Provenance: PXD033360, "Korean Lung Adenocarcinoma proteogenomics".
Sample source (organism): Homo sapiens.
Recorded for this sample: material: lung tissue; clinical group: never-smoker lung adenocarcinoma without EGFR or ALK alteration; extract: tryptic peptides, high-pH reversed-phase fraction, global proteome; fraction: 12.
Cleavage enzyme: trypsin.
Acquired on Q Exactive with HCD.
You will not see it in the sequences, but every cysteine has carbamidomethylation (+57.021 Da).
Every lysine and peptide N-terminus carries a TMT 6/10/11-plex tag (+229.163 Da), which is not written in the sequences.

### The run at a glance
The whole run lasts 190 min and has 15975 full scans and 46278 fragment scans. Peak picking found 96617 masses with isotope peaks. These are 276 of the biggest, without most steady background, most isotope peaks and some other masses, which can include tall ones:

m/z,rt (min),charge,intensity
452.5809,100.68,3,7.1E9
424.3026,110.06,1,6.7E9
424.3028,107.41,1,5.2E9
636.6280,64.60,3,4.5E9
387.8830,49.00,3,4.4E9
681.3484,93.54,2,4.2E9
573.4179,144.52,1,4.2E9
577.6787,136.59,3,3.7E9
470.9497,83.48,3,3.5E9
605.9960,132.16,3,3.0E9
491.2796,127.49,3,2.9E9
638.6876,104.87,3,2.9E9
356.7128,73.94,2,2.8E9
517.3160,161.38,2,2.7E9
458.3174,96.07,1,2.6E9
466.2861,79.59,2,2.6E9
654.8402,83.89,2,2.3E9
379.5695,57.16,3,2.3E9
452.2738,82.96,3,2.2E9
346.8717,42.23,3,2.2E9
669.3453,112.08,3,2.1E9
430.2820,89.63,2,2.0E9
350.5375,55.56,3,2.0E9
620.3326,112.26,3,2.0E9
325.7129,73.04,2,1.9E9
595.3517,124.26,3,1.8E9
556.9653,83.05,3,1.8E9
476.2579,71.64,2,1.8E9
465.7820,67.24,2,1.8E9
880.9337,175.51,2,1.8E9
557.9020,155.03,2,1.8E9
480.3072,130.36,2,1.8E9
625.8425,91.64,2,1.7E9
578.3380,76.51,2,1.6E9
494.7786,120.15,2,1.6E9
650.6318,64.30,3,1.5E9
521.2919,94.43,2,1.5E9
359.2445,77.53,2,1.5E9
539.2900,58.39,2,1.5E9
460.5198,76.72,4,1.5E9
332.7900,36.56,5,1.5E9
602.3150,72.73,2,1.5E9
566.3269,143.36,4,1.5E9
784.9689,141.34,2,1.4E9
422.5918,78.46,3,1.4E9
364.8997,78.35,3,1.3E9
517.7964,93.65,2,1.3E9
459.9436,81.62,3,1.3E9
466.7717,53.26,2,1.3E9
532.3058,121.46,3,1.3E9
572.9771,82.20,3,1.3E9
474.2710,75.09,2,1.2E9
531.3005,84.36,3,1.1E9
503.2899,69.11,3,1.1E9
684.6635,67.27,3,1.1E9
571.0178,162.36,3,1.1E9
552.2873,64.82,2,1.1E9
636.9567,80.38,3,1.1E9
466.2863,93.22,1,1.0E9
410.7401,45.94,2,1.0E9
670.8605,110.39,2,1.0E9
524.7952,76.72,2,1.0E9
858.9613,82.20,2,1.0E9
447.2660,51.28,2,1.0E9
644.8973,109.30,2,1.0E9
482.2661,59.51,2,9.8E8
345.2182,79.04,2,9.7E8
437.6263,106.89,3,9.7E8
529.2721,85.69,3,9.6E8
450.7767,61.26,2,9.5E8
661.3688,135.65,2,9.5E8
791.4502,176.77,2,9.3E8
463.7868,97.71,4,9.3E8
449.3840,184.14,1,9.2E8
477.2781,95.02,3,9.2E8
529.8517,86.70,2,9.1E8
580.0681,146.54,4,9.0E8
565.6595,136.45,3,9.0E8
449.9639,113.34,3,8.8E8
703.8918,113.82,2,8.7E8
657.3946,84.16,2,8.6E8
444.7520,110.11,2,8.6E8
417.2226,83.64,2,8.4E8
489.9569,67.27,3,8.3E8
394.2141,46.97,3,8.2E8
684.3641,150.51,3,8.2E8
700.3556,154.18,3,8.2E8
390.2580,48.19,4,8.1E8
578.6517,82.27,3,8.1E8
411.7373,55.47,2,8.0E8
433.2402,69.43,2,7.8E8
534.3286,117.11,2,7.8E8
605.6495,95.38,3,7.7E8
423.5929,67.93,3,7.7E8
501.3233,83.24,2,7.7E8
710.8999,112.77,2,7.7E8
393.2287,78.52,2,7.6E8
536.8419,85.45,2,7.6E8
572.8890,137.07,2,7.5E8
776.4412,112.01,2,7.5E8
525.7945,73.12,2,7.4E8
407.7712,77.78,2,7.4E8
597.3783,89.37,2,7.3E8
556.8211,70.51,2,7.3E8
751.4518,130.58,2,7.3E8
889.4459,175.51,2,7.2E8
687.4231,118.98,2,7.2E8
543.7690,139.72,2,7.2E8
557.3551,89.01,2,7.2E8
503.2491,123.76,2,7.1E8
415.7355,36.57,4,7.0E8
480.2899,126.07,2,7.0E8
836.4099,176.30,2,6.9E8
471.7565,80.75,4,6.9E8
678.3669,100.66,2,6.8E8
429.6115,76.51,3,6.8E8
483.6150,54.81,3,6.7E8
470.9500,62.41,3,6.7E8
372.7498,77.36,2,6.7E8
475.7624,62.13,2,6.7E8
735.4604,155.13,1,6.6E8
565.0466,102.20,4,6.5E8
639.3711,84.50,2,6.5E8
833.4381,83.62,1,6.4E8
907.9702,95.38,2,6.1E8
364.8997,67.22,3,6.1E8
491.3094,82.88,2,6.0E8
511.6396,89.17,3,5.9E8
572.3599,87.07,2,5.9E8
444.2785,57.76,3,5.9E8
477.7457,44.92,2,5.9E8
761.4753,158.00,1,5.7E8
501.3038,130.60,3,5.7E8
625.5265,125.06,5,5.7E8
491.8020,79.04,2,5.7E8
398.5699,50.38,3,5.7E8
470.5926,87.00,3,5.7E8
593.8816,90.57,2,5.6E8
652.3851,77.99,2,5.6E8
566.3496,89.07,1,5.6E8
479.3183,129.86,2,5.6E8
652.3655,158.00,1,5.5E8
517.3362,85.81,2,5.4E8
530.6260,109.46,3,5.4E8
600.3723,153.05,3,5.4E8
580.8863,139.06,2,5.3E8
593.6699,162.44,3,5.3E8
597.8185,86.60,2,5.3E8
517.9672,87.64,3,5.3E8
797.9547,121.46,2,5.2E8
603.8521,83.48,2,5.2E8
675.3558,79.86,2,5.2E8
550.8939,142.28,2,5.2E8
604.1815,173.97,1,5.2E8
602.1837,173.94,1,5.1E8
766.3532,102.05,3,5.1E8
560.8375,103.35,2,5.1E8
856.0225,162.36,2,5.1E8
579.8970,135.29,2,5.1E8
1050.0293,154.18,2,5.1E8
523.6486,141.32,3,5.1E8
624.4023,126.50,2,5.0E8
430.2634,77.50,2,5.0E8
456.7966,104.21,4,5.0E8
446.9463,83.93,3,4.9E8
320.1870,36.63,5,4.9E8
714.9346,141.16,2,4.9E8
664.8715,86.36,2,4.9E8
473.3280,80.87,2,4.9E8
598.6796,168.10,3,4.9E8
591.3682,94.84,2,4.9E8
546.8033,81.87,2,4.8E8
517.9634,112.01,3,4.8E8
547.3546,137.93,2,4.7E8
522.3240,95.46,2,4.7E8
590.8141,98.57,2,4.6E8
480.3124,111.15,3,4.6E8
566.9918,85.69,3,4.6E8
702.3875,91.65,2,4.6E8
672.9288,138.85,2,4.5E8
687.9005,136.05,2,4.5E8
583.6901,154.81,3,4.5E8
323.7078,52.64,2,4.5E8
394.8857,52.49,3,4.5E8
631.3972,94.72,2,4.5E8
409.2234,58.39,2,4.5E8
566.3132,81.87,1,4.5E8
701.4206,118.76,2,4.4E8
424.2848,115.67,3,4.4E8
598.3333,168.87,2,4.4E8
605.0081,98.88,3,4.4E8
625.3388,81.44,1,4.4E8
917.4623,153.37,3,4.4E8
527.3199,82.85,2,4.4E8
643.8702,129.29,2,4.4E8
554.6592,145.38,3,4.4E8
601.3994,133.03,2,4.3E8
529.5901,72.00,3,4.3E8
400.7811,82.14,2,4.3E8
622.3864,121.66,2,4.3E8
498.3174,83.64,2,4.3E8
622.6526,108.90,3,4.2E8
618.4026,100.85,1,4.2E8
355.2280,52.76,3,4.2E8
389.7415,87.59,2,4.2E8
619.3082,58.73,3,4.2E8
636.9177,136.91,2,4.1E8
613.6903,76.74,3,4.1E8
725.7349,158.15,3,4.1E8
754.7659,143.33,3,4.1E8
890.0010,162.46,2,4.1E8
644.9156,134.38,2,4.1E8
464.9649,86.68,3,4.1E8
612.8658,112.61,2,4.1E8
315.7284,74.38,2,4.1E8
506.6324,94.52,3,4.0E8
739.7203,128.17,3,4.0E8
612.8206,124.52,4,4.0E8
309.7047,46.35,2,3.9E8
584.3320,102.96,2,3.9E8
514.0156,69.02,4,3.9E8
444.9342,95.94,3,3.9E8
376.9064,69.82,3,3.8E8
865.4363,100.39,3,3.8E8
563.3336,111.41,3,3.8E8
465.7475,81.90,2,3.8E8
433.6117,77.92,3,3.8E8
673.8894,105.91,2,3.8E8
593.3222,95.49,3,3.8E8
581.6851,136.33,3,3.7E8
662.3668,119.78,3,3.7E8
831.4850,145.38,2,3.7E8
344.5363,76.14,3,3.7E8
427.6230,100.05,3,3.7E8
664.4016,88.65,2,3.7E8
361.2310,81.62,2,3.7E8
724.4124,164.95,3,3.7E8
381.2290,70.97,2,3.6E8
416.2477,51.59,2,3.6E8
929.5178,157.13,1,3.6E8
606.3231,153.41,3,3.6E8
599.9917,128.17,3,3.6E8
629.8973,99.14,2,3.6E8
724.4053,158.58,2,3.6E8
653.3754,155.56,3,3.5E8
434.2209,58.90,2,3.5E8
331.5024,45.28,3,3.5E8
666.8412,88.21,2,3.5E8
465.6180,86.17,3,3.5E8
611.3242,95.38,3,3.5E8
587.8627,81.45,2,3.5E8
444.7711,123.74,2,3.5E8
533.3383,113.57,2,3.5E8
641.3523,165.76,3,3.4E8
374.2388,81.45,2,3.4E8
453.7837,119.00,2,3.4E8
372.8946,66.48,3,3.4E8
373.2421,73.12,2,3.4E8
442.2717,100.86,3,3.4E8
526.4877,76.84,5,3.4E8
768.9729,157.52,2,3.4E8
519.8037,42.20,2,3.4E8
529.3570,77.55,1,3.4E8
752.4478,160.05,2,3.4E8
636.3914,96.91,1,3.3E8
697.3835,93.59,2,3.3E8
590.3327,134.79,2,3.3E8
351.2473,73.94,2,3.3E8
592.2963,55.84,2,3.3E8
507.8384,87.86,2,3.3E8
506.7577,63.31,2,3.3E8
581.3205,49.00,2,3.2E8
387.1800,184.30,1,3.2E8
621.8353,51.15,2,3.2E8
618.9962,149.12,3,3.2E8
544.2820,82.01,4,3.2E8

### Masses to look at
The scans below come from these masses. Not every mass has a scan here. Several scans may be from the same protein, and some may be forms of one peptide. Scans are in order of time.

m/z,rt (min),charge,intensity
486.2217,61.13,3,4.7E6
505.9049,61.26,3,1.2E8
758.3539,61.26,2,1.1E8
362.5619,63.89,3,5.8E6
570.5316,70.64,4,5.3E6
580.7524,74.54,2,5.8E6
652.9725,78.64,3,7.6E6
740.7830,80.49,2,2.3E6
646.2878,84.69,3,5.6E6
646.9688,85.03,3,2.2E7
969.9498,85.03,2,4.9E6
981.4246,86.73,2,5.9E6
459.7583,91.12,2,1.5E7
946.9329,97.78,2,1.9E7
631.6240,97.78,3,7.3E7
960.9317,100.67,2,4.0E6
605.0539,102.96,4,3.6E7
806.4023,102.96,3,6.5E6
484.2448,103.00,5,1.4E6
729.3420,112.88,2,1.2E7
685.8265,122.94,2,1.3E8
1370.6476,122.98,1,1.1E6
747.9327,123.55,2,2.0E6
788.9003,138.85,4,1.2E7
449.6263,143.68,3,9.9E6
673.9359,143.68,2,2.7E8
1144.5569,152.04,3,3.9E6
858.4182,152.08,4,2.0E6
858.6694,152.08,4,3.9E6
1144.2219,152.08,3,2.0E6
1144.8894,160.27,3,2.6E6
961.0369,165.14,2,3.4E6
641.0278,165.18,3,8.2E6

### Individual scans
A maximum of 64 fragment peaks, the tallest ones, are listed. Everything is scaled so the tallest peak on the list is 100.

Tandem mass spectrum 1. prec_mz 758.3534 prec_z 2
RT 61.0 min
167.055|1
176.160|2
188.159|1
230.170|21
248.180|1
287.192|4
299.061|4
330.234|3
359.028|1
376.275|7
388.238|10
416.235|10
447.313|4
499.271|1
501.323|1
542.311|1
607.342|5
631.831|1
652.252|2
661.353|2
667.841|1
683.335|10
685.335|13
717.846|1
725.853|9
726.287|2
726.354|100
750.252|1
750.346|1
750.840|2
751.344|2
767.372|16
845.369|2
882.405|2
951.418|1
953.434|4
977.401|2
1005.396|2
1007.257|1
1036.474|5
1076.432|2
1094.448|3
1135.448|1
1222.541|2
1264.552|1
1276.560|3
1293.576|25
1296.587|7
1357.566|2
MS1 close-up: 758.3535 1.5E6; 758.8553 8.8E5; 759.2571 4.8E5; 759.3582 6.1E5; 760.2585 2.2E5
Peptide candidates:
#1 GEM(ox)ADCCAK	near certain
From: Albumin (ALB, P02768)
Annotated peaks: cleaved tag (230.170) | b1 (287.192) | y1 (376.275) | a2 (388.238) | b2 (416.235) | y2 (447.313) | b3-CH4SO (499.271) | y3 (607.342) | b5-CH4SO (685.335) | prec-CH4SO(2+) (726.354) | y4-NH3 (750.346) | y4 (767.372) | b6-CH4SO (845.369) | y5 (882.405) | y6 (953.434) | b7-CH4SO (1005.396) | y7-CH4SO (1036.474) | b8-CH4SO (1076.432)

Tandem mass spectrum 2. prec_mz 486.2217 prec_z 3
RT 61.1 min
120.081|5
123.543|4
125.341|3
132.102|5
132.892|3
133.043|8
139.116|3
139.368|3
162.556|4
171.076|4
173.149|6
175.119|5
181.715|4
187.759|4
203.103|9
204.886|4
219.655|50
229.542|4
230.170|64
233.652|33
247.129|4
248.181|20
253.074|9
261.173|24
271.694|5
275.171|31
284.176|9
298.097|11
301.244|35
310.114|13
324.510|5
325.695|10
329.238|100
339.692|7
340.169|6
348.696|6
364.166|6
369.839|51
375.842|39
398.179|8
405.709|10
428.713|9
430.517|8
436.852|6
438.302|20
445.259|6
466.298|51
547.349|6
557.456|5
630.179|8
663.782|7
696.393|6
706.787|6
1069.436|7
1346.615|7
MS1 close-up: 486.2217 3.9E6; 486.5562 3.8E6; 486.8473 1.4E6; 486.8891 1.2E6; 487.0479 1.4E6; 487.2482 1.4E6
Peptide candidates:
#1 VHTECCHGDL	near certain
From: Albumin (ALB, P02768)
Annotated peaks: y1 (132.102) | immonium C(cam) (133.043) | cleaved tag (230.170) | b2(2+) (233.652) | y2 (247.129) | b3-H2O(2+) (275.171) | b3(2+) (284.176) | internal CH (298.097) | a1 (301.244) | internal HGD (310.114) | b1 (329.238) | b4-H2O(2+) (339.692) | b4(2+) (348.696) | b5(2+) (428.713) | a2 (438.302) | b2 (466.298) | b4 (696.393)

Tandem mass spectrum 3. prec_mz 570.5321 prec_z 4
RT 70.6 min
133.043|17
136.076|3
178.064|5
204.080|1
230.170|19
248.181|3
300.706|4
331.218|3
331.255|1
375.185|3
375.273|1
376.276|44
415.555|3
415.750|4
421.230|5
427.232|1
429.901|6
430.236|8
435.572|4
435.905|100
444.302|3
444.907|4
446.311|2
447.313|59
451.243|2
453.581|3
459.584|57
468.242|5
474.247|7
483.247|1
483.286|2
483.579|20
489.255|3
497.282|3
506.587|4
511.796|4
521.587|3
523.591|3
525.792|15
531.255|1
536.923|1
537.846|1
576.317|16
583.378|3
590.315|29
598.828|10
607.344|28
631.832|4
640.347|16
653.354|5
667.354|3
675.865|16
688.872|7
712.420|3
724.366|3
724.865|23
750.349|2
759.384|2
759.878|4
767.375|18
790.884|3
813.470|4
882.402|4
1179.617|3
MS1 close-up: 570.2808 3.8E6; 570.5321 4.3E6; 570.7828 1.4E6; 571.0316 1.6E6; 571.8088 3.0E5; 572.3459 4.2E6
Compared with scan 1, the neutral mass is about 763.41 Da heavier. The peaks in common include scan 1's y1, y2, y3, y4 and y5. Shifted by that mass: scan 1's b2 to 1179.617 (b8 here).
Peptide candidates:
#1 TLRETYGEM(ox)ADCCAK	very likely
From: Albumin (ALB, P02768)
Annotated peaks: immonium C(cam) (133.043) | immonium Y (136.076) | cleaved tag (230.170) | b3(2+) (300.706) | b1 (331.218) | y1 (376.276) | b5(2+) (415.750) | b2 (444.302) | y2 (447.313) | b6(2+) (497.282) | b7(2+) (525.792) | b3-NH3 (583.378) | b8(2+) (590.315) | y3 (607.344) | b4-NH3 (712.420) | y4-NH3 (750.349) | y4 (767.375) | b5-NH3 (813.470) | y5 (882.402) | b8 (1179.617)

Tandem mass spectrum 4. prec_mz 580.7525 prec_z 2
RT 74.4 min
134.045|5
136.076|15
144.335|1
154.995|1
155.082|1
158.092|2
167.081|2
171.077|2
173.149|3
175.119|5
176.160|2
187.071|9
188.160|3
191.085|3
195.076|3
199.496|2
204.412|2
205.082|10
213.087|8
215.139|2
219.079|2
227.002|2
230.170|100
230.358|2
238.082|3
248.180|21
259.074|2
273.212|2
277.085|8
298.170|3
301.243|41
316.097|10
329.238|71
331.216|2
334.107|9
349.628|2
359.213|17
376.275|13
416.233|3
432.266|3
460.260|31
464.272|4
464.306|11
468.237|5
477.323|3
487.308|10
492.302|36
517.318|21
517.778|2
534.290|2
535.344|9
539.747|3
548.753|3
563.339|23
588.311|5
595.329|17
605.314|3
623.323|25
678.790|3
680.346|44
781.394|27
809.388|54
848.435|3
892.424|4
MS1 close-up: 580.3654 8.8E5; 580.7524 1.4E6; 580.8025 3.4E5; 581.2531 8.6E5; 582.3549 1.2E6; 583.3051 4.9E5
Peptide candidates:
#1 ETYGEM(ox)AD	near certain
From: Albumin (ALB, P02768)
Annotated peaks: y1 (134.045) | immonium Y (136.076) | y2-H2O (187.071) | y2 (205.082) | cleaved tag (230.170) | a1 (331.216) | y3-H2O (334.107) | b1 (359.213) | a2 (432.266) | b2 (460.260) | prec-CH4SO(2+) (548.753) | a3 (595.329) | b3-H2O (605.314) | b3 (623.323) | b4 (680.346) | a5 (781.394) | b5 (809.388) | b6-CH4SO (892.424)

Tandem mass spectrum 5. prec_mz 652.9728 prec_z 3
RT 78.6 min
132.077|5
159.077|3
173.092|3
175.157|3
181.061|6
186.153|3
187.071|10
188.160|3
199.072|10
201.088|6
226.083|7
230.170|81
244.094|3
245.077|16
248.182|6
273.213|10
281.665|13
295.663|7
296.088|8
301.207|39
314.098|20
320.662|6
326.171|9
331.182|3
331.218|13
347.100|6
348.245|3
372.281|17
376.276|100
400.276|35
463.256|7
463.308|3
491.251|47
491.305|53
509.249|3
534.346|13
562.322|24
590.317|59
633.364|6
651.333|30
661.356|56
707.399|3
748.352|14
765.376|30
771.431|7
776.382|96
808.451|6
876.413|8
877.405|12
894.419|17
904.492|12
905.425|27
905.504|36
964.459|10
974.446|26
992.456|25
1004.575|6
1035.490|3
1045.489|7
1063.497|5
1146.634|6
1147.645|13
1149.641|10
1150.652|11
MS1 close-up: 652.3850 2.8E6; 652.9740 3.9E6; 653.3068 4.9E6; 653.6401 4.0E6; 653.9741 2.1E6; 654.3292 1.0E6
Peptide candidates:
#1 TCVADESAENCDK	near certain
From: Albumin (ALB, P02768)
Annotated peaks: internal SA (159.077) | internal AE-CO (173.092) | internal AD (187.071) | internal AE (201.088) | internal EN-H2O (226.083) | cleaved tag (230.170) | internal EN (244.094) | internal DE (245.077) | y3(2+) (326.171) | b1 (331.218) | y1 (376.276) | a2 (463.256) | b2 (491.251) | y2 (491.305) | a3 (562.322) | b3 (590.317) | a4 (633.364) | y3 (651.333) | b4 (661.356) | y4-NH3 (748.352) | y4 (765.376) | b5 (776.382) | y5-H2O (876.413) | y5 (894.419) | b6 (905.425) | a7 (964.459) | b7-H2O (974.446) | b7 (992.456) | b8-H2O (1045.489) | b8 (1063.497)

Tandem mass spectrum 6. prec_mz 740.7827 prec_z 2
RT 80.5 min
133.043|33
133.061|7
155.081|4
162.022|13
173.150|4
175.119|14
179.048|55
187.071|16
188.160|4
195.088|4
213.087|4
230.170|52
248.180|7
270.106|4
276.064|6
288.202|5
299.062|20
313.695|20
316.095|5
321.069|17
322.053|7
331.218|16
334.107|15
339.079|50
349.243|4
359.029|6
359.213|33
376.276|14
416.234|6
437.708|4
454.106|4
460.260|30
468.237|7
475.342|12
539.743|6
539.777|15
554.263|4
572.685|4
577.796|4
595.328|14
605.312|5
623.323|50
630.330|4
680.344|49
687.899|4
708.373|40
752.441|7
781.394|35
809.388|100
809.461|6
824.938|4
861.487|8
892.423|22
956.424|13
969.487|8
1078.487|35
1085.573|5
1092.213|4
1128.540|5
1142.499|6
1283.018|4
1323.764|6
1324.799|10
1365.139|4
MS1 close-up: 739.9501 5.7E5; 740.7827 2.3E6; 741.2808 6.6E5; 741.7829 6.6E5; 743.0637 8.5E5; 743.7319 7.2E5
Relative to scan 4, this peptide measures about 320.06 Da heavier. Shared peaks include that scan's b1, b2, b3, b4 and b5. Shifted by that mass: that scan's y1 to 454.106 (y3 here).
Peptide candidates:
#1 ETYGEM(ox)ADCC	near certain
From: Albumin (ALB, P02768)
Annotated peaks: immonium C(cam) (133.043) | y1 (179.048) | internal GE (187.071) | cleaved tag (230.170) | internal DC (276.064) | internal GEM(ox)-H2O (316.095) | y2-H2O (321.069) | a1 (331.218) | internal GEM(ox) (334.107) | y2 (339.079) | b1 (359.213) | y3 (454.106) | b2 (460.260) | a3 (595.328) | b3-H2O (605.312) | b3 (623.323) | b4 (680.344) | a5 (781.394) | b5 (809.388) | b6-CH4SO (892.423) | b6 (956.424) | b8-CH4SO (1078.487)

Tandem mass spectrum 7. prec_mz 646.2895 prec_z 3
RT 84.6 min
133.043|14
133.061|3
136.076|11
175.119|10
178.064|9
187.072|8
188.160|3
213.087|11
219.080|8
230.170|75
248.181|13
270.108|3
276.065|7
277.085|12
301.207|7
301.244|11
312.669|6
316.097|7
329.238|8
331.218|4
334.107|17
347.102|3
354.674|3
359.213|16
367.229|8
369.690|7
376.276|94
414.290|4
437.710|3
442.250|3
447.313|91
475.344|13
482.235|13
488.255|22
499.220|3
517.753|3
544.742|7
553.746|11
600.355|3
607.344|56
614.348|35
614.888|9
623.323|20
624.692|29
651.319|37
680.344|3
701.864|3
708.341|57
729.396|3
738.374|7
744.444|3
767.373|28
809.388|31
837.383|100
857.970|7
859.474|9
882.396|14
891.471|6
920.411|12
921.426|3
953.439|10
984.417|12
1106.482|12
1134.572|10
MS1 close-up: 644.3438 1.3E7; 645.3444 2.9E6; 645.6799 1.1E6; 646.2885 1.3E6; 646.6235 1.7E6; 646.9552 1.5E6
Compared with scan 3, this peptide measures about 342.25 Da lighter. The peaks in common include that scan's y1, y2, y3, y4 and y5. Moved by the same mass: that scan's b8 to 837.383 (b5 here).
Peptide candidates:
#1 ET(fo)YGEM(ox)ADCCAK	very likely
From: Albumin (ALB, P02768)
Annotated peaks: immonium C(cam) (133.043) | immonium Y (136.076) | internal GE (187.072) | internal M(ox)A (219.080) | cleaved tag (230.170) | internal DC (276.065) | internal EM(ox) (277.085) | internal GEM(ox)-H2O (316.097) | a1 (331.218) | internal GEM(ox) (334.107) | internal ADC (347.102) | b1 (359.213) | y1 (376.276) | y2 (447.313) | b2 (488.255) | y3 (607.344) | a3 (623.323) | b3 (651.319) | a4 (680.344) | b4 (708.341) | y4 (767.373) | a5 (809.388) | b5 (837.383) | y5 (882.396) | y6 (953.439) | b6 (984.417) | b8-CH4SO (1106.482)

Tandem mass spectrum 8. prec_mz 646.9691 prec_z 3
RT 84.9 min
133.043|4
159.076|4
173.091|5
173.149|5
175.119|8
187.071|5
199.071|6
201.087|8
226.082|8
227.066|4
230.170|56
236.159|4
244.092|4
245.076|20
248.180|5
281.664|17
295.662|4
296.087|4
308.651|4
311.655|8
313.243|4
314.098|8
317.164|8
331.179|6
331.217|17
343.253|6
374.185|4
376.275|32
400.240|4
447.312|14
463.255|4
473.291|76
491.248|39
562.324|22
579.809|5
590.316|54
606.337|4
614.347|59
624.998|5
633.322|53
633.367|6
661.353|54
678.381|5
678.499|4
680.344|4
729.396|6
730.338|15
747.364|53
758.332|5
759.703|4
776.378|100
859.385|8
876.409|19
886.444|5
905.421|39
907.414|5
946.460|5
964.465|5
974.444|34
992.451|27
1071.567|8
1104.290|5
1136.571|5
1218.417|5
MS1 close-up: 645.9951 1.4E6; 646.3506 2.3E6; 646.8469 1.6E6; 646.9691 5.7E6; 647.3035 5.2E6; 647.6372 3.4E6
Against scan 5, the neutral mass is about 18.01 Da lighter. The peaks in common include that scan's b1, b2, b3, b4, b5, b6, b7 and y1. Moved by the same mass, divided by the ion's charge: that scan's y2 to 473.291, y3 to 633.322, y3(2+) to 317.164, y4 to 747.364, y5 to 876.409.
Peptide candidates:
#1 TCVADESAENCD(-h2o)K	very likely
From: Albumin (ALB, P02768)
Annotated peaks: immonium C(cam) (133.043) | internal SA (159.076) | internal AE-CO (173.091) | internal AD (187.071) | internal AE (201.087) | internal EN-H2O (226.082) | internal DE-H2O (227.066) | cleaved tag (230.170) | internal EN (244.092) | internal DE (245.076) | y3-NH3(2+) (308.651) | y3(2+) (317.164) | b1 (331.217) | y4(2+) (374.185) | y1 (376.275) | a2 (463.255) | y2 (473.291) | b2 (491.248) | a3 (562.324) | b3 (590.316) | y3 (633.322) | b4 (661.353) | y4-NH3 (730.338) | y4 (747.364) | b5 (776.378) | y5-NH3 (859.385) | y5 (876.409) | b6 (905.421) | a7 (964.465) | b7-H2O (974.444) | b7 (992.451)

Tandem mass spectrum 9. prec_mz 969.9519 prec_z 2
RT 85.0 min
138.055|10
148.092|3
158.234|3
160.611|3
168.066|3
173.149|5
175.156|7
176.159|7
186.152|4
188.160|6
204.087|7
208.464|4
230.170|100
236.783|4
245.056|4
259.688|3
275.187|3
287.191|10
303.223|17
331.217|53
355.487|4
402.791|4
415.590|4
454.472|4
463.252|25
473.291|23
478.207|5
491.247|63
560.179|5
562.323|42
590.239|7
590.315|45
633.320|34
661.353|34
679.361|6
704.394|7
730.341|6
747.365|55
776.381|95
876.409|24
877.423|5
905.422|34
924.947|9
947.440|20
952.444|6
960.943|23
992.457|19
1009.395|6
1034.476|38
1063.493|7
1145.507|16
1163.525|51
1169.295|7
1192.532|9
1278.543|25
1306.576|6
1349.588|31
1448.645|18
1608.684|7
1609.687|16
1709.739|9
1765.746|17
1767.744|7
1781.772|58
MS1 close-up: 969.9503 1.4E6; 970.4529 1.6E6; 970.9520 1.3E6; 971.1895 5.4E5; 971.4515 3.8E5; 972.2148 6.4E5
The same neutral mass as scan 8, at another charge and at about the same time. Shared peaks include that scan's b4, b5, b6, b7, y2, y3, y4 and y5.
Peptide candidates:
#1 TCVADESAENCD(-h2o)K	very likely
From: Albumin (ALB, P02768)
Annotated peaks: cleaved tag (230.170) | a1 (303.223) | b1 (331.217) | a2 (463.252) | y2 (473.291) | b2 (491.247) | a3 (562.323) | b3 (590.315) | y3 (633.320) | b4 (661.353) | y4-NH3 (730.341) | y4 (747.365) | b5 (776.381) | y5 (876.409) | a6 (877.423) | b6 (905.422) | y6 (947.440) | prec-H2O(2+) (960.943) | b7 (992.457) | y7 (1034.476) | b8 (1063.493) | y8-H2O (1145.507) | y8 (1163.525) | b9 (1192.532) | y9 (1278.543) | b10 (1306.576) | y10 (1349.588) | y11 (1448.645) | y12 (1608.684)

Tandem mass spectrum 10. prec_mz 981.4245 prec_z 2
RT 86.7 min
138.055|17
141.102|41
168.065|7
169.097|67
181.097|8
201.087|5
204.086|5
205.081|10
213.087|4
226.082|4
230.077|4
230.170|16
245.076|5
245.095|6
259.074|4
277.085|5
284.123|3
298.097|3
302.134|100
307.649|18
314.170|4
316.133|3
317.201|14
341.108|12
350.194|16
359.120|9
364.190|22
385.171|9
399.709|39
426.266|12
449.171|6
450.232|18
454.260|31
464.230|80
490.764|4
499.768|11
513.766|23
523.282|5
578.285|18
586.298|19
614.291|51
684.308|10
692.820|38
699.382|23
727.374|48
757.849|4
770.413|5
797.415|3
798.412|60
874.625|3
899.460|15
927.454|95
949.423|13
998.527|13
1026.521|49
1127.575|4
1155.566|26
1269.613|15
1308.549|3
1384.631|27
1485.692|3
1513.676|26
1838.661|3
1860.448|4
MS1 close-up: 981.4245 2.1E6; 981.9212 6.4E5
Peptide candidates:
#1 SHCIAEVENDEM(ox)PAD	near certain
From: Albumin (ALB, P02768)
Annotated peaks: internal PA-CO (141.102) | internal PA (169.097) | internal AE (201.087) | y2 (205.081) | internal ND (230.077) | cleaved tag (230.170) | internal DE (245.076) | internal M(ox)P (245.095) | internal EM(ox)-H2O (259.074) | internal EM(ox) (277.085) | y3-H2O (284.123) | internal HC (298.097) | y3 (302.134) | internal IAE (314.170) | internal M(ox)PA (316.133) | b1 (317.201) | internal END-H2O (341.108) | internal END (359.120) | y4-CH4SO (385.171) | a2 (426.266) | y4 (449.171) | b2 (454.260) | b7(2+) (513.766) | b8(2+) (578.285) | a3 (586.298) | b3 (614.291) | b10-NH3(2+) (684.308) | b10(2+) (692.820) | a4 (699.382) | b4 (727.374) | a5 (770.413) | b5 (798.412) | a6 (899.460) | b6 (927.454) | prec-CH4SO(2+) (949.423) | a7 (998.527) | b7 (1026.521) | a8 (1127.575) | b8 (1155.566) | b9 (1269.613) | b10 (1384.631) | b11 (1513.676)

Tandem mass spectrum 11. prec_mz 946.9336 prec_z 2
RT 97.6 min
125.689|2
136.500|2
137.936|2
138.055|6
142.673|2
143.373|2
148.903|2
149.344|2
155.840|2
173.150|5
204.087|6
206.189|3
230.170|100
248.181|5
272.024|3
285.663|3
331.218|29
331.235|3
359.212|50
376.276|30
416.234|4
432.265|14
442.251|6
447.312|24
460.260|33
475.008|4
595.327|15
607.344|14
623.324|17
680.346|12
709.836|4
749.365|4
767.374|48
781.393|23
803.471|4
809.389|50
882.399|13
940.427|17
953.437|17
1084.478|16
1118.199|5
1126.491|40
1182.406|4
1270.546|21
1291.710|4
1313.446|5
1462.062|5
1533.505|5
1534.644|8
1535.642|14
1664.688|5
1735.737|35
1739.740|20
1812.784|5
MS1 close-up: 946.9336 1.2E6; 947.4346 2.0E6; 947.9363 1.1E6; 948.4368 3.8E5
Against scan 7, the neutral mass is about 43.99 Da lighter. Shared peaks include that scan's b1, y1, y2, y3, y4, y5 and y6. Moved by the same mass: scan 7's b6 to 940.427.
Peptide candidates:
#1 ETYGEMADCCAK	near certain
From: Albumin (ALB, P02768)
Annotated peaks: cleaved tag (230.170) | a1 (331.218) | b1 (359.212) | y1 (376.276) | a2 (432.265) | b2-H2O (442.251) | y2 (447.312) | b2 (460.260) | a3 (595.327) | y3 (607.344) | b3 (623.324) | b4 (680.346) | y4-H2O (749.365) | y4 (767.374) | a5 (781.393) | b5 (809.389) | y5 (882.399) | b6 (940.427) | y6 (953.437) | y7 (1084.478) | b8 (1126.491) | y9 (1270.546) | y11 (1534.644) | y11 13C (1535.642)

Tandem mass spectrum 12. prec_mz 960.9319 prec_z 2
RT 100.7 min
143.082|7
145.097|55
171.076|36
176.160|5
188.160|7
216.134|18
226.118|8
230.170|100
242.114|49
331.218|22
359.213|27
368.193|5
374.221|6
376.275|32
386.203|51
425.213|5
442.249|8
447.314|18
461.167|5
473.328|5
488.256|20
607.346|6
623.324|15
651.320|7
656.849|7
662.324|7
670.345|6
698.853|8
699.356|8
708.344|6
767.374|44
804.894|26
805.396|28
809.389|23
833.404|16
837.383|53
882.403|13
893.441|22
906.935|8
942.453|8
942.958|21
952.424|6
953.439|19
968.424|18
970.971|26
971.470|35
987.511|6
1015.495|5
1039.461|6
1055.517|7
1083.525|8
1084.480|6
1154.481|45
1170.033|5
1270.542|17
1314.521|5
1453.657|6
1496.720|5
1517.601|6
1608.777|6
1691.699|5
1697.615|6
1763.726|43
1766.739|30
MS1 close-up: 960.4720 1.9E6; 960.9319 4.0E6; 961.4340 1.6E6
Compared with scan 7, the neutral mass is about 16.00 Da lighter. Shared peaks include that scan's b4, b5, y1, y2, y3, y4, y5 and y6. Shifted by that mass: that scan's b6 to 968.424.
Peptide candidates:
#1 ET(fo)YGEMADCCAK	very likely
From: Albumin (ALB, P02768)
Annotated peaks: cleaved tag (230.170) | a1 (331.218) | b1 (359.213) | y1 (376.275) | y2 (447.314) | b2 (488.256) | y3 (607.346) | a3 (623.324) | b3 (651.320) | b4 (708.344) | y4 (767.374) | a5 (809.389) | b5 (837.383) | y5 (882.403) | prec-NH3(2+) (952.424) | y6 (953.439) | b6 (968.424) | b7 (1039.461) | y7 (1084.480) | b8 (1154.481) | y9 (1270.542) | b9 (1314.521)

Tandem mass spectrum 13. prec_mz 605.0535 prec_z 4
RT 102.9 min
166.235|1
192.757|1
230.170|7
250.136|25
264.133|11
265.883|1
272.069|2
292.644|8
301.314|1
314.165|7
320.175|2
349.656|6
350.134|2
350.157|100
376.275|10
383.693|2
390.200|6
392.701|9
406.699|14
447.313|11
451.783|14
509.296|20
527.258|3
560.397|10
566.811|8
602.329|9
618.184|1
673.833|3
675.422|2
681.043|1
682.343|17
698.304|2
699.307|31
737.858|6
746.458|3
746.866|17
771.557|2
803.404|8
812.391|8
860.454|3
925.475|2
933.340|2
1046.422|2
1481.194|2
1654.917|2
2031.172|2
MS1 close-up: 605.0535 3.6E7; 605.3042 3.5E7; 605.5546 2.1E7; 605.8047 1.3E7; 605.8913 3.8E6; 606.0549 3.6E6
Peptide candidates:
#1 CHGDLLECADDRADLAK	near certain
From: Albumin (ALB, P02768)
Annotated peaks: cleaved tag (230.170) | b2(2+) (264.133) | b3(2+) (292.644) | b4(2+) (350.157) | y1 (376.275) | b1 (390.200) | b5(2+) (406.699) | y2 (447.313) | y6(2+) (451.783) | y7(2+) (509.296) | b2 (527.258) | y3 (560.397) | y8(2+) (566.811) | y9(2+) (602.329) | y10-NH3(2+) (673.833) | y4 (675.422) | y10(2+) (682.343) | b4 (699.307) | y11-H2O(2+) (737.858) | y5 (746.458) | y11(2+) (746.866) | y12(2+) (803.404) | b5 (812.391) | b6 (925.475)

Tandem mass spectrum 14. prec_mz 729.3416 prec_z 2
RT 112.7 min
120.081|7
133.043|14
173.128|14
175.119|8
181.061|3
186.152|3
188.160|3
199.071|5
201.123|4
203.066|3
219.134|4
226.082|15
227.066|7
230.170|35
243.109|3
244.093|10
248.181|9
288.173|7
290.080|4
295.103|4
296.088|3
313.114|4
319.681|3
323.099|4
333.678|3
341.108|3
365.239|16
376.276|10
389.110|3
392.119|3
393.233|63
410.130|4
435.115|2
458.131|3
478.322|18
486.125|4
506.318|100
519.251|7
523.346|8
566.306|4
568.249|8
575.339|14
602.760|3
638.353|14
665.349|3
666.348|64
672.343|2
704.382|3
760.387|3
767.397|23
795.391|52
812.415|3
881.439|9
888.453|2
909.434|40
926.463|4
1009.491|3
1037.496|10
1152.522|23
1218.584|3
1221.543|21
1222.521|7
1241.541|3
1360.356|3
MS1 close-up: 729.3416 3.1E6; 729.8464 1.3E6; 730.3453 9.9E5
Peptide candidates:
#1 YICENQDSIS	near certain
From: Albumin (ALB, P02768)
Annotated peaks: immonium C(cam) (133.043) | y2-H2O (201.123) | internal DS (203.066) | y2 (219.134) | internal EN-H2O (226.082) | cleaved tag (230.170) | internal NQ (243.109) | internal EN (244.093) | internal CE (290.080) | a1 (365.239) | b1 (393.233) | a2 (478.322) | b2 (506.318) | a3 (638.353) | b3 (666.348) | a4 (767.397) | b4 (795.391) | a5 (881.439) | b5 (909.434) | a6 (1009.491) | b6 (1037.496) | b7 (1152.522) | b8-H2O (1221.543) | b8-NH3 (1222.521)

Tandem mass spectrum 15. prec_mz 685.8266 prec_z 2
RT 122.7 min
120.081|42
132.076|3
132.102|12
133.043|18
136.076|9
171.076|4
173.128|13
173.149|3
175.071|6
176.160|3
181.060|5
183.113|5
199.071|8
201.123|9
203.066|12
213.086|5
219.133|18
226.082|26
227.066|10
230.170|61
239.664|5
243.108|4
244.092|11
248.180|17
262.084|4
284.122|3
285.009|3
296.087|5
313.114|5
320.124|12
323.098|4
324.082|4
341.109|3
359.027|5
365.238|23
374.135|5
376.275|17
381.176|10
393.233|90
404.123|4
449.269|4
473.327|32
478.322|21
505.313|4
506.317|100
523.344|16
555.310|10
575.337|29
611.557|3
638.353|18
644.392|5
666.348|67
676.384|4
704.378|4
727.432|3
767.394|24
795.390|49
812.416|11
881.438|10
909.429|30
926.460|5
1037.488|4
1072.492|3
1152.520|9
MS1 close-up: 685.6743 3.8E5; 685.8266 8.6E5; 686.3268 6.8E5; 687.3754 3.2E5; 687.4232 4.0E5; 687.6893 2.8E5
Against scan 14, this peptide measures about 87.03 Da lighter. The peaks in common include scan 14's b1, b2, b3, b4, b5, b6 and b7. Shifted by that mass: that scan's y2 to 132.102 (y1 here).
Peptide candidates:
#1 YICENQDSI	near certain
From: Albumin (ALB, P02768)
Annotated peaks: y1 (132.102) | immonium C(cam) (133.043) | immonium Y (136.076) | internal DS-CO (175.071) | y2-H2O (201.123) | internal DS (203.066) | y2 (219.133) | internal EN-H2O (226.082) | cleaved tag (230.170) | internal NQ (243.108) | internal EN (244.092) | a1 (365.238) | b1 (393.233) | internal CEN (404.123) | a2 (478.322) | b2 (506.317) | a3 (638.353) | b3 (666.348) | a4 (767.394) | b4 (795.390) | a5 (881.438) | b5 (909.429) | b6 (1037.488) | b7 (1152.520)

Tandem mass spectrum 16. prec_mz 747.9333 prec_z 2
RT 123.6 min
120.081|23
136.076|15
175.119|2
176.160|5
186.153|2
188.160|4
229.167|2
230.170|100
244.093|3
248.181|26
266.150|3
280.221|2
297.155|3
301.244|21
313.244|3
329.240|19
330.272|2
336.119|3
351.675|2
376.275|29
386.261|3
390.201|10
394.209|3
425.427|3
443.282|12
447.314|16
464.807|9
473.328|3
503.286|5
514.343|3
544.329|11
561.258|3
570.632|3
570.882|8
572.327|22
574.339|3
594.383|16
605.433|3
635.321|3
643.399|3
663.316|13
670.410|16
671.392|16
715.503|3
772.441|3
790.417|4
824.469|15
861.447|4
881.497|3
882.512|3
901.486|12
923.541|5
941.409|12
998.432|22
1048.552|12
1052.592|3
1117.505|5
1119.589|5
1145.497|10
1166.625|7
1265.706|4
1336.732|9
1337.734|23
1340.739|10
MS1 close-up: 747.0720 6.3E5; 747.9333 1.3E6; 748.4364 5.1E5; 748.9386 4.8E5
Peptide candidates:
#1 VNEVTEFAK	near certain
From: Albumin (ALB, P02768)
Annotated peaks: immonium F (120.081) | cleaved tag (230.170) | a1 (301.244) | b1 (329.240) | y1 (376.275) | b2 (443.282) | y2 (447.314) | a3 (544.329) | b3 (572.327) | y3 (594.383) | a4 (643.399) | b4 (671.392) | b5 (772.441) | y5 (824.469) | b6 (901.486) | y6 (923.541) | b7 (1048.552) | y7 (1052.592) | b8 (1119.589) | y8 (1166.625)

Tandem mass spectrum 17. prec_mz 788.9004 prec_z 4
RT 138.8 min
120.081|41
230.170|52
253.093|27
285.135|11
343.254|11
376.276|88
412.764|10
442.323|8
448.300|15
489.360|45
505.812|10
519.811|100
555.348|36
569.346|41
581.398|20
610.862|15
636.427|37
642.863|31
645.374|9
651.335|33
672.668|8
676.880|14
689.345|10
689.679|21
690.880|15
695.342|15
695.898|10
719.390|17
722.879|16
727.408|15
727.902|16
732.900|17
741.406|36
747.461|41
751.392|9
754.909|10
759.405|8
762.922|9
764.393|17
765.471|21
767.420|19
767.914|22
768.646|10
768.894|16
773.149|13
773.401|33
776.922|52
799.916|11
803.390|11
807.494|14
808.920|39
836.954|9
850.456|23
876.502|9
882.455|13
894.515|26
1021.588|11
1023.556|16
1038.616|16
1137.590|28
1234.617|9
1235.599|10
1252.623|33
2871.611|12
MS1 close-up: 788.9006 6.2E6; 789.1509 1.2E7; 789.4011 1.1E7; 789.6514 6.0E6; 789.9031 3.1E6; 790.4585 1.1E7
Peptide candidates:
#1 LVRPEVDVM(ox)CTAFHDNEET(fo)FLK	very likely
From: Albumin (ALB, P02768)
Annotated peaks: immonium F (120.081) | cleaved tag (230.170) | internal HD (253.093) | internal FH (285.135) | b1 (343.254) | y1 (376.276) | b5(2+) (412.764) | b2 (442.323) | y2 (489.360) | b7(2+) (519.811) | b8(2+) (569.346) | b3-NH3 (581.398) | y3 (636.427) | b9(2+) (642.863) | b15(3+) (672.668) | y9(2+) (695.342) | b10(2+) (722.879) | y4-H2O (747.461) | b11-H2O(2+) (764.393) | y4 (765.471) | b11(2+) (773.401) | b12-H2O(2+) (799.916) | b5-NH3 (807.494) | b12(2+) (808.920) | y5-H2O (876.502) | b13(2+) (882.455) | y5 (894.515) | b7-NH3 (1021.588) | y6 (1023.556) | b7 (1038.616) | y7 (1137.590) | y8-H2O (1234.617) | y8-NH3 (1235.599) | y8 (1252.623)

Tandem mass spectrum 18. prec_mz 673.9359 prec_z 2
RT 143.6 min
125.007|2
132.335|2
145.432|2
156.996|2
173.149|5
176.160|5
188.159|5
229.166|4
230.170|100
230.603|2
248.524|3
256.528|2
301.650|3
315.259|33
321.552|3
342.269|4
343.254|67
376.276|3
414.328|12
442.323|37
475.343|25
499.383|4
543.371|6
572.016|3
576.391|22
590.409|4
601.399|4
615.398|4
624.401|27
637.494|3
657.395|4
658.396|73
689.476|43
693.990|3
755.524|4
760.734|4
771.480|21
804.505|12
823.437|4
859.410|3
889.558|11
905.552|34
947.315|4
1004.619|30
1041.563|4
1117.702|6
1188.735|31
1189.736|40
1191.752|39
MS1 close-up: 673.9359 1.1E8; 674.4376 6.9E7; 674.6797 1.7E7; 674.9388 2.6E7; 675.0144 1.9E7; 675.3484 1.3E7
Peptide candidates:
#1 LVTDLTKV	near certain
From: Albumin (ALB, P02768)
Annotated peaks: cleaved tag (230.170) | a1 (315.259) | b1 (343.254) | a2 (414.328) | b2 (442.323) | y2 (475.343) | b3 (543.371) | y3 (576.391) | b7(2+) (615.398) | b4 (658.396) | y4 (689.476) | b5 (771.480) | y5 (804.505) | y6 (905.552) | y7 (1004.619)

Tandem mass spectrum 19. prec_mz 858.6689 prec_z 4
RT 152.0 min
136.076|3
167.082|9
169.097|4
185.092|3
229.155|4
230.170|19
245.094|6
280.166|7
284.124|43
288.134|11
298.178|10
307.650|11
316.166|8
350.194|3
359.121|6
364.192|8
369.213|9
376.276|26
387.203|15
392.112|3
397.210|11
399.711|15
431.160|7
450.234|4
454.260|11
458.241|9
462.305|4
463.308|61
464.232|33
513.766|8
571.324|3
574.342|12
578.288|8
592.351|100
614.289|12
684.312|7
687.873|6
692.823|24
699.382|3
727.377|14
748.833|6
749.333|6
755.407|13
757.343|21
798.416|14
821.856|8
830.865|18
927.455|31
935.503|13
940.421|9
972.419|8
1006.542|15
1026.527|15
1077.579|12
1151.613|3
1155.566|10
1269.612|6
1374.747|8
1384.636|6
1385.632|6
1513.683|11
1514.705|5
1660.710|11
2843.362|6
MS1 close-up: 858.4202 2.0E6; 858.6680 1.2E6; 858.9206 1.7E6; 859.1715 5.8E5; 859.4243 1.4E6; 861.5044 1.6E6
Peptide candidates: not identified

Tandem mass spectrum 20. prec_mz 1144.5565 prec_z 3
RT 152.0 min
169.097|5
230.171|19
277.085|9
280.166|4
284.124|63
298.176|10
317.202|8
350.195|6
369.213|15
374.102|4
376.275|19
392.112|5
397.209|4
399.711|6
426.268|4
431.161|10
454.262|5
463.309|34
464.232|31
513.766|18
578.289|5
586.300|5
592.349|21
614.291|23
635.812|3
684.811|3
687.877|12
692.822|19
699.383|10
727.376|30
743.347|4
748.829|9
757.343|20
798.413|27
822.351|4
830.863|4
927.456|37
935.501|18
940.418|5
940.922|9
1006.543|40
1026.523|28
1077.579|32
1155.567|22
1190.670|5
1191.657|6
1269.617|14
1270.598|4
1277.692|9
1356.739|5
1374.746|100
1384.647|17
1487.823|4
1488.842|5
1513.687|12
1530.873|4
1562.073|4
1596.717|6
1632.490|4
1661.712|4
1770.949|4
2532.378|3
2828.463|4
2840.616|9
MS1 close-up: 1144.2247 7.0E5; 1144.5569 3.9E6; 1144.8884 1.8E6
Peptide candidates: not identified

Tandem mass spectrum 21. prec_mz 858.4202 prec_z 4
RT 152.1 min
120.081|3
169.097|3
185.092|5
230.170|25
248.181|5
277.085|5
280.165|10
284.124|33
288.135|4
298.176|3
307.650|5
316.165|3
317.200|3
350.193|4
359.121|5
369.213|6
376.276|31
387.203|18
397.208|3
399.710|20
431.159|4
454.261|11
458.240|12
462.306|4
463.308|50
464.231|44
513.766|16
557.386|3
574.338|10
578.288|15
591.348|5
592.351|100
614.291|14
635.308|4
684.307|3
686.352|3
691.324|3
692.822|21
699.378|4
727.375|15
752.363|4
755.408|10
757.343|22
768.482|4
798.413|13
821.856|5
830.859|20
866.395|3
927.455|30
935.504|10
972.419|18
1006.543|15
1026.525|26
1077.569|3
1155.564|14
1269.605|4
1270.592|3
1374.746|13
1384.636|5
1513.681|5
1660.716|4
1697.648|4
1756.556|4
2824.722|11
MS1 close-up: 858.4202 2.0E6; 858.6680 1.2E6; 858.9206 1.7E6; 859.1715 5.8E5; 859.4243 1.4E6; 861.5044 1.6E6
Compared with scan 10, this peptide measures about 1468.82 Da heavier. The peaks in common include scan 10's b7, b7(2+), b8, b8(2+), b9, b10, b10(2+) and b11.
Peptide candidates:
#1 SHCIAEVENDEM(ox)PADLPSLAAD(-h2o)FVESK	very likely
From: Albumin (ALB, P02768)
Annotated peaks: immonium F (120.081) | internal PA (169.097) | internal PS (185.092) | cleaved tag (230.170) | internal EM(ox) (277.085) | internal LPS-H2O (280.165) | internal PAD (284.124) | internal LPS (298.176) | b3(2+) (307.650) | b1 (317.200) | internal END (359.121) | internal PSLA (369.213) | y1 (376.276) | internal PADL (397.208) | b5(2+) (399.710) | internal M(ox)PAD (431.159) | b2 (454.261) | y2 (463.308) | b6(2+) (464.231) | b7(2+) (513.766) | y3-H2O (574.338) | b8(2+) (578.288) | y3 (592.351) | b3 (614.291) | b9(2+) (635.308) | b10-NH3(2+) (684.307) | b10(2+) (692.822) | a4 (699.378) | b4 (727.375) | b11(2+) (757.343) | b5 (798.413) | b12-H2O(2+) (821.856) | b12(2+) (830.859) | b6 (927.455) | y6 (935.504) | b15(2+) (972.419) | y7 (1006.543) | b7 (1026.525) | y8 (1077.569) | b8 (1155.564) | b9 (1269.605) | y11 (1374.746) | b10 (1384.636) | b11 (1513.681) | b12 (1660.716)

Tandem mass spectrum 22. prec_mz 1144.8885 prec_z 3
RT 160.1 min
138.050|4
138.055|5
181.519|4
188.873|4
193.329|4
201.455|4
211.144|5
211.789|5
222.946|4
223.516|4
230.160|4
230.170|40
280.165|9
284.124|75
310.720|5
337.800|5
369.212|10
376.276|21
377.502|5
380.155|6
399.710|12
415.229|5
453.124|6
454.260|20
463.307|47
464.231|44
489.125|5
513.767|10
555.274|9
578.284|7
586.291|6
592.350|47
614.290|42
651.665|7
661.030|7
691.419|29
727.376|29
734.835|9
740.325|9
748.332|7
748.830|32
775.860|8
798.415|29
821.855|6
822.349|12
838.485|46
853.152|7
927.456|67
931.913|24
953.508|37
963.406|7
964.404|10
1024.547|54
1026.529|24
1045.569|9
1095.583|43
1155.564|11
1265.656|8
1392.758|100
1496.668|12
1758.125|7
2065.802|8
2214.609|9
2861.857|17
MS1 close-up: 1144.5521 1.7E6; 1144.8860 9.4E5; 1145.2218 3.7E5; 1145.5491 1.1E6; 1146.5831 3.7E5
Against scan 21, this peptide measures about 1.99 Da heavier. Shared peaks include that scan's b6(2+), b7, b7(2+), b8, b8(2+), y1, y2 and y3.
Peptide candidates:
#1 SHCIAEVENDEMPADLPSLAADFVESK	very likely
From: Albumin (ALB, P02768)
Annotated peaks: internal LP (211.144) | cleaved tag (230.170) | internal PAD (284.124) | internal PSLA (369.212) | y1 (376.276) | b5(2+) (399.710) | b2 (454.260) | y2 (463.307) | b6(2+) (464.231) | b7(2+) (513.767) | internal PSLAAD (555.274) | b8(2+) (578.284) | a3 (586.291) | y3 (592.350) | b3 (614.290) | y4 (691.419) | b4 (727.376) | b11-H2O(2+) (748.332) | b11-NH3(2+) (748.830) | b5 (798.415) | y5 (838.485) | b6 (927.456) | y6 (953.508) | y7 (1024.547) | b7 (1026.529) | y8 (1095.583) | b8 (1155.564) | y11 (1392.758)

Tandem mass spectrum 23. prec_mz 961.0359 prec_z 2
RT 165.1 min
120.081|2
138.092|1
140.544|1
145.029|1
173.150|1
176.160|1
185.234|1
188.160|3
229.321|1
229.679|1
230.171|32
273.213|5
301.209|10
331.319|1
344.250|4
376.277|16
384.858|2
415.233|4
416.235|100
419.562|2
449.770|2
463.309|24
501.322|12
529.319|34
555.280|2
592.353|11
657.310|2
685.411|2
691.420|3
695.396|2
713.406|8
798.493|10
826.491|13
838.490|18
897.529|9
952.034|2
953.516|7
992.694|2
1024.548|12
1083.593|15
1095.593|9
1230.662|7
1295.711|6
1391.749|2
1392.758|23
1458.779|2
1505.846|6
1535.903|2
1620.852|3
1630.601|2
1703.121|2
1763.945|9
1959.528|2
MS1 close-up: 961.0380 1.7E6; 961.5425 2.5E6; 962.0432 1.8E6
Compared with scan 22, this peptide measures about 1511.59 Da lighter. The peaks in common include scan 22's y2, y3, y4, y5, y6, y7, y8 and y11.
Peptide candidates:
#1 ADLPSLAADFVESK	near certain
From: Albumin (ALB, P02768)
Annotated peaks: immonium F (120.081) | cleaved tag (230.171) | a1 (273.213) | b1 (301.209) | y1 (376.277) | b2 (416.235) | y2 (463.309) | a3 (501.322) | b3 (529.319) | internal PSLAAD (555.280) | y3 (592.353) | a5 (685.411) | y4 (691.420) | b5-H2O (695.396) | b5 (713.406) | a6 (798.493) | b6 (826.491) | y5 (838.490) | b7 (897.529) | prec-H2O(2+) (952.034) | y6 (953.516) | y7 (1024.548) | b9 (1083.593) | y8 (1095.593) | b10 (1230.662) | y10 (1295.711) | y11 (1392.758) | b12 (1458.779) | y12 (1505.846)

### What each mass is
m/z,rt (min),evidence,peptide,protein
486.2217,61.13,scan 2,VHTECCHGDL,ALB
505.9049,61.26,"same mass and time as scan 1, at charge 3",GEM(ox)ADCCAK,ALB
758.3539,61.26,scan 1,GEM(ox)ADCCAK,ALB
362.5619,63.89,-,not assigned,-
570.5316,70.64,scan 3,TLRETYGEM(ox)ADCCAK,ALB
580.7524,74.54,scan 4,ETYGEM(ox)AD,ALB
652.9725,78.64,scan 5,TCVADESAENCDK,ALB
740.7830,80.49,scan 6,ETYGEM(ox)ADCC,ALB
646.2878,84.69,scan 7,ET(fo)YGEM(ox)ADCCAK,ALB
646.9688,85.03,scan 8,TCVADESAENCD(-h2o)K,ALB
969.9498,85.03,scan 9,TCVADESAENCD(-h2o)K,ALB
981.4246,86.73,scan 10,SHCIAEVENDEM(ox)PAD,ALB
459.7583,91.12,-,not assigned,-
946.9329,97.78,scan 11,ETYGEMADCCAK,ALB
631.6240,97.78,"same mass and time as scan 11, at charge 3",ETYGEMADCCAK,ALB
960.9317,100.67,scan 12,ET(fo)YGEMADCCAK,ALB
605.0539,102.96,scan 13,CHGDLLECADDRADLAK,ALB
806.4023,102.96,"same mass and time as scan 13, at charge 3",CHGDLLECADDRADLAK,ALB
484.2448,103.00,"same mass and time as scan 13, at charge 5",CHGDLLECADDRADLAK,ALB
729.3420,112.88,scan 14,YICENQDSIS,ALB
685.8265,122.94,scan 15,YICENQDSI,ALB
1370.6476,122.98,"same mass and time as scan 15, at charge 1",YICENQDSI,ALB
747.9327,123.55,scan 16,VNEVTEFAK,ALB
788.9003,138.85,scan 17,LVRPEVDVM(ox)CTAFHDNEET(fo)FLK,ALB
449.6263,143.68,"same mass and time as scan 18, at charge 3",LVTDLTKV,ALB
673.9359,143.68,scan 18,LVTDLTKV,ALB
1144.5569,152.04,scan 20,not assigned,-
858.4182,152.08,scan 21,SHCIAEVENDEM(ox)PADLPSLAAD(-h2o)FVESK,ALB
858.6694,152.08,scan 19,not assigned,-
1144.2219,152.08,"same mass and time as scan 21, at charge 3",SHCIAEVENDEM(ox)PADLPSLAAD(-h2o)FVESK,ALB
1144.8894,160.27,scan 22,SHCIAEVENDEMPADLPSLAADFVESK,ALB
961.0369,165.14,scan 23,ADLPSLAADFVESK,ALB
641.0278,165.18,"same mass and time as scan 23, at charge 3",ADLPSLAADFVESK,ALB

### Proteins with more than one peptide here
- Scans 1, 2, 3, 4, 5, 6, 7, 8, 9, 10, 11, 12, 13, 14, 15, 16, 17, 18, 21, 22 and 23: 16 peptides of Albumin (ALB, P02768). These scans cover residues 67-88, 103-117, 139-160, 258-296 and 311-337 of its 609 residues.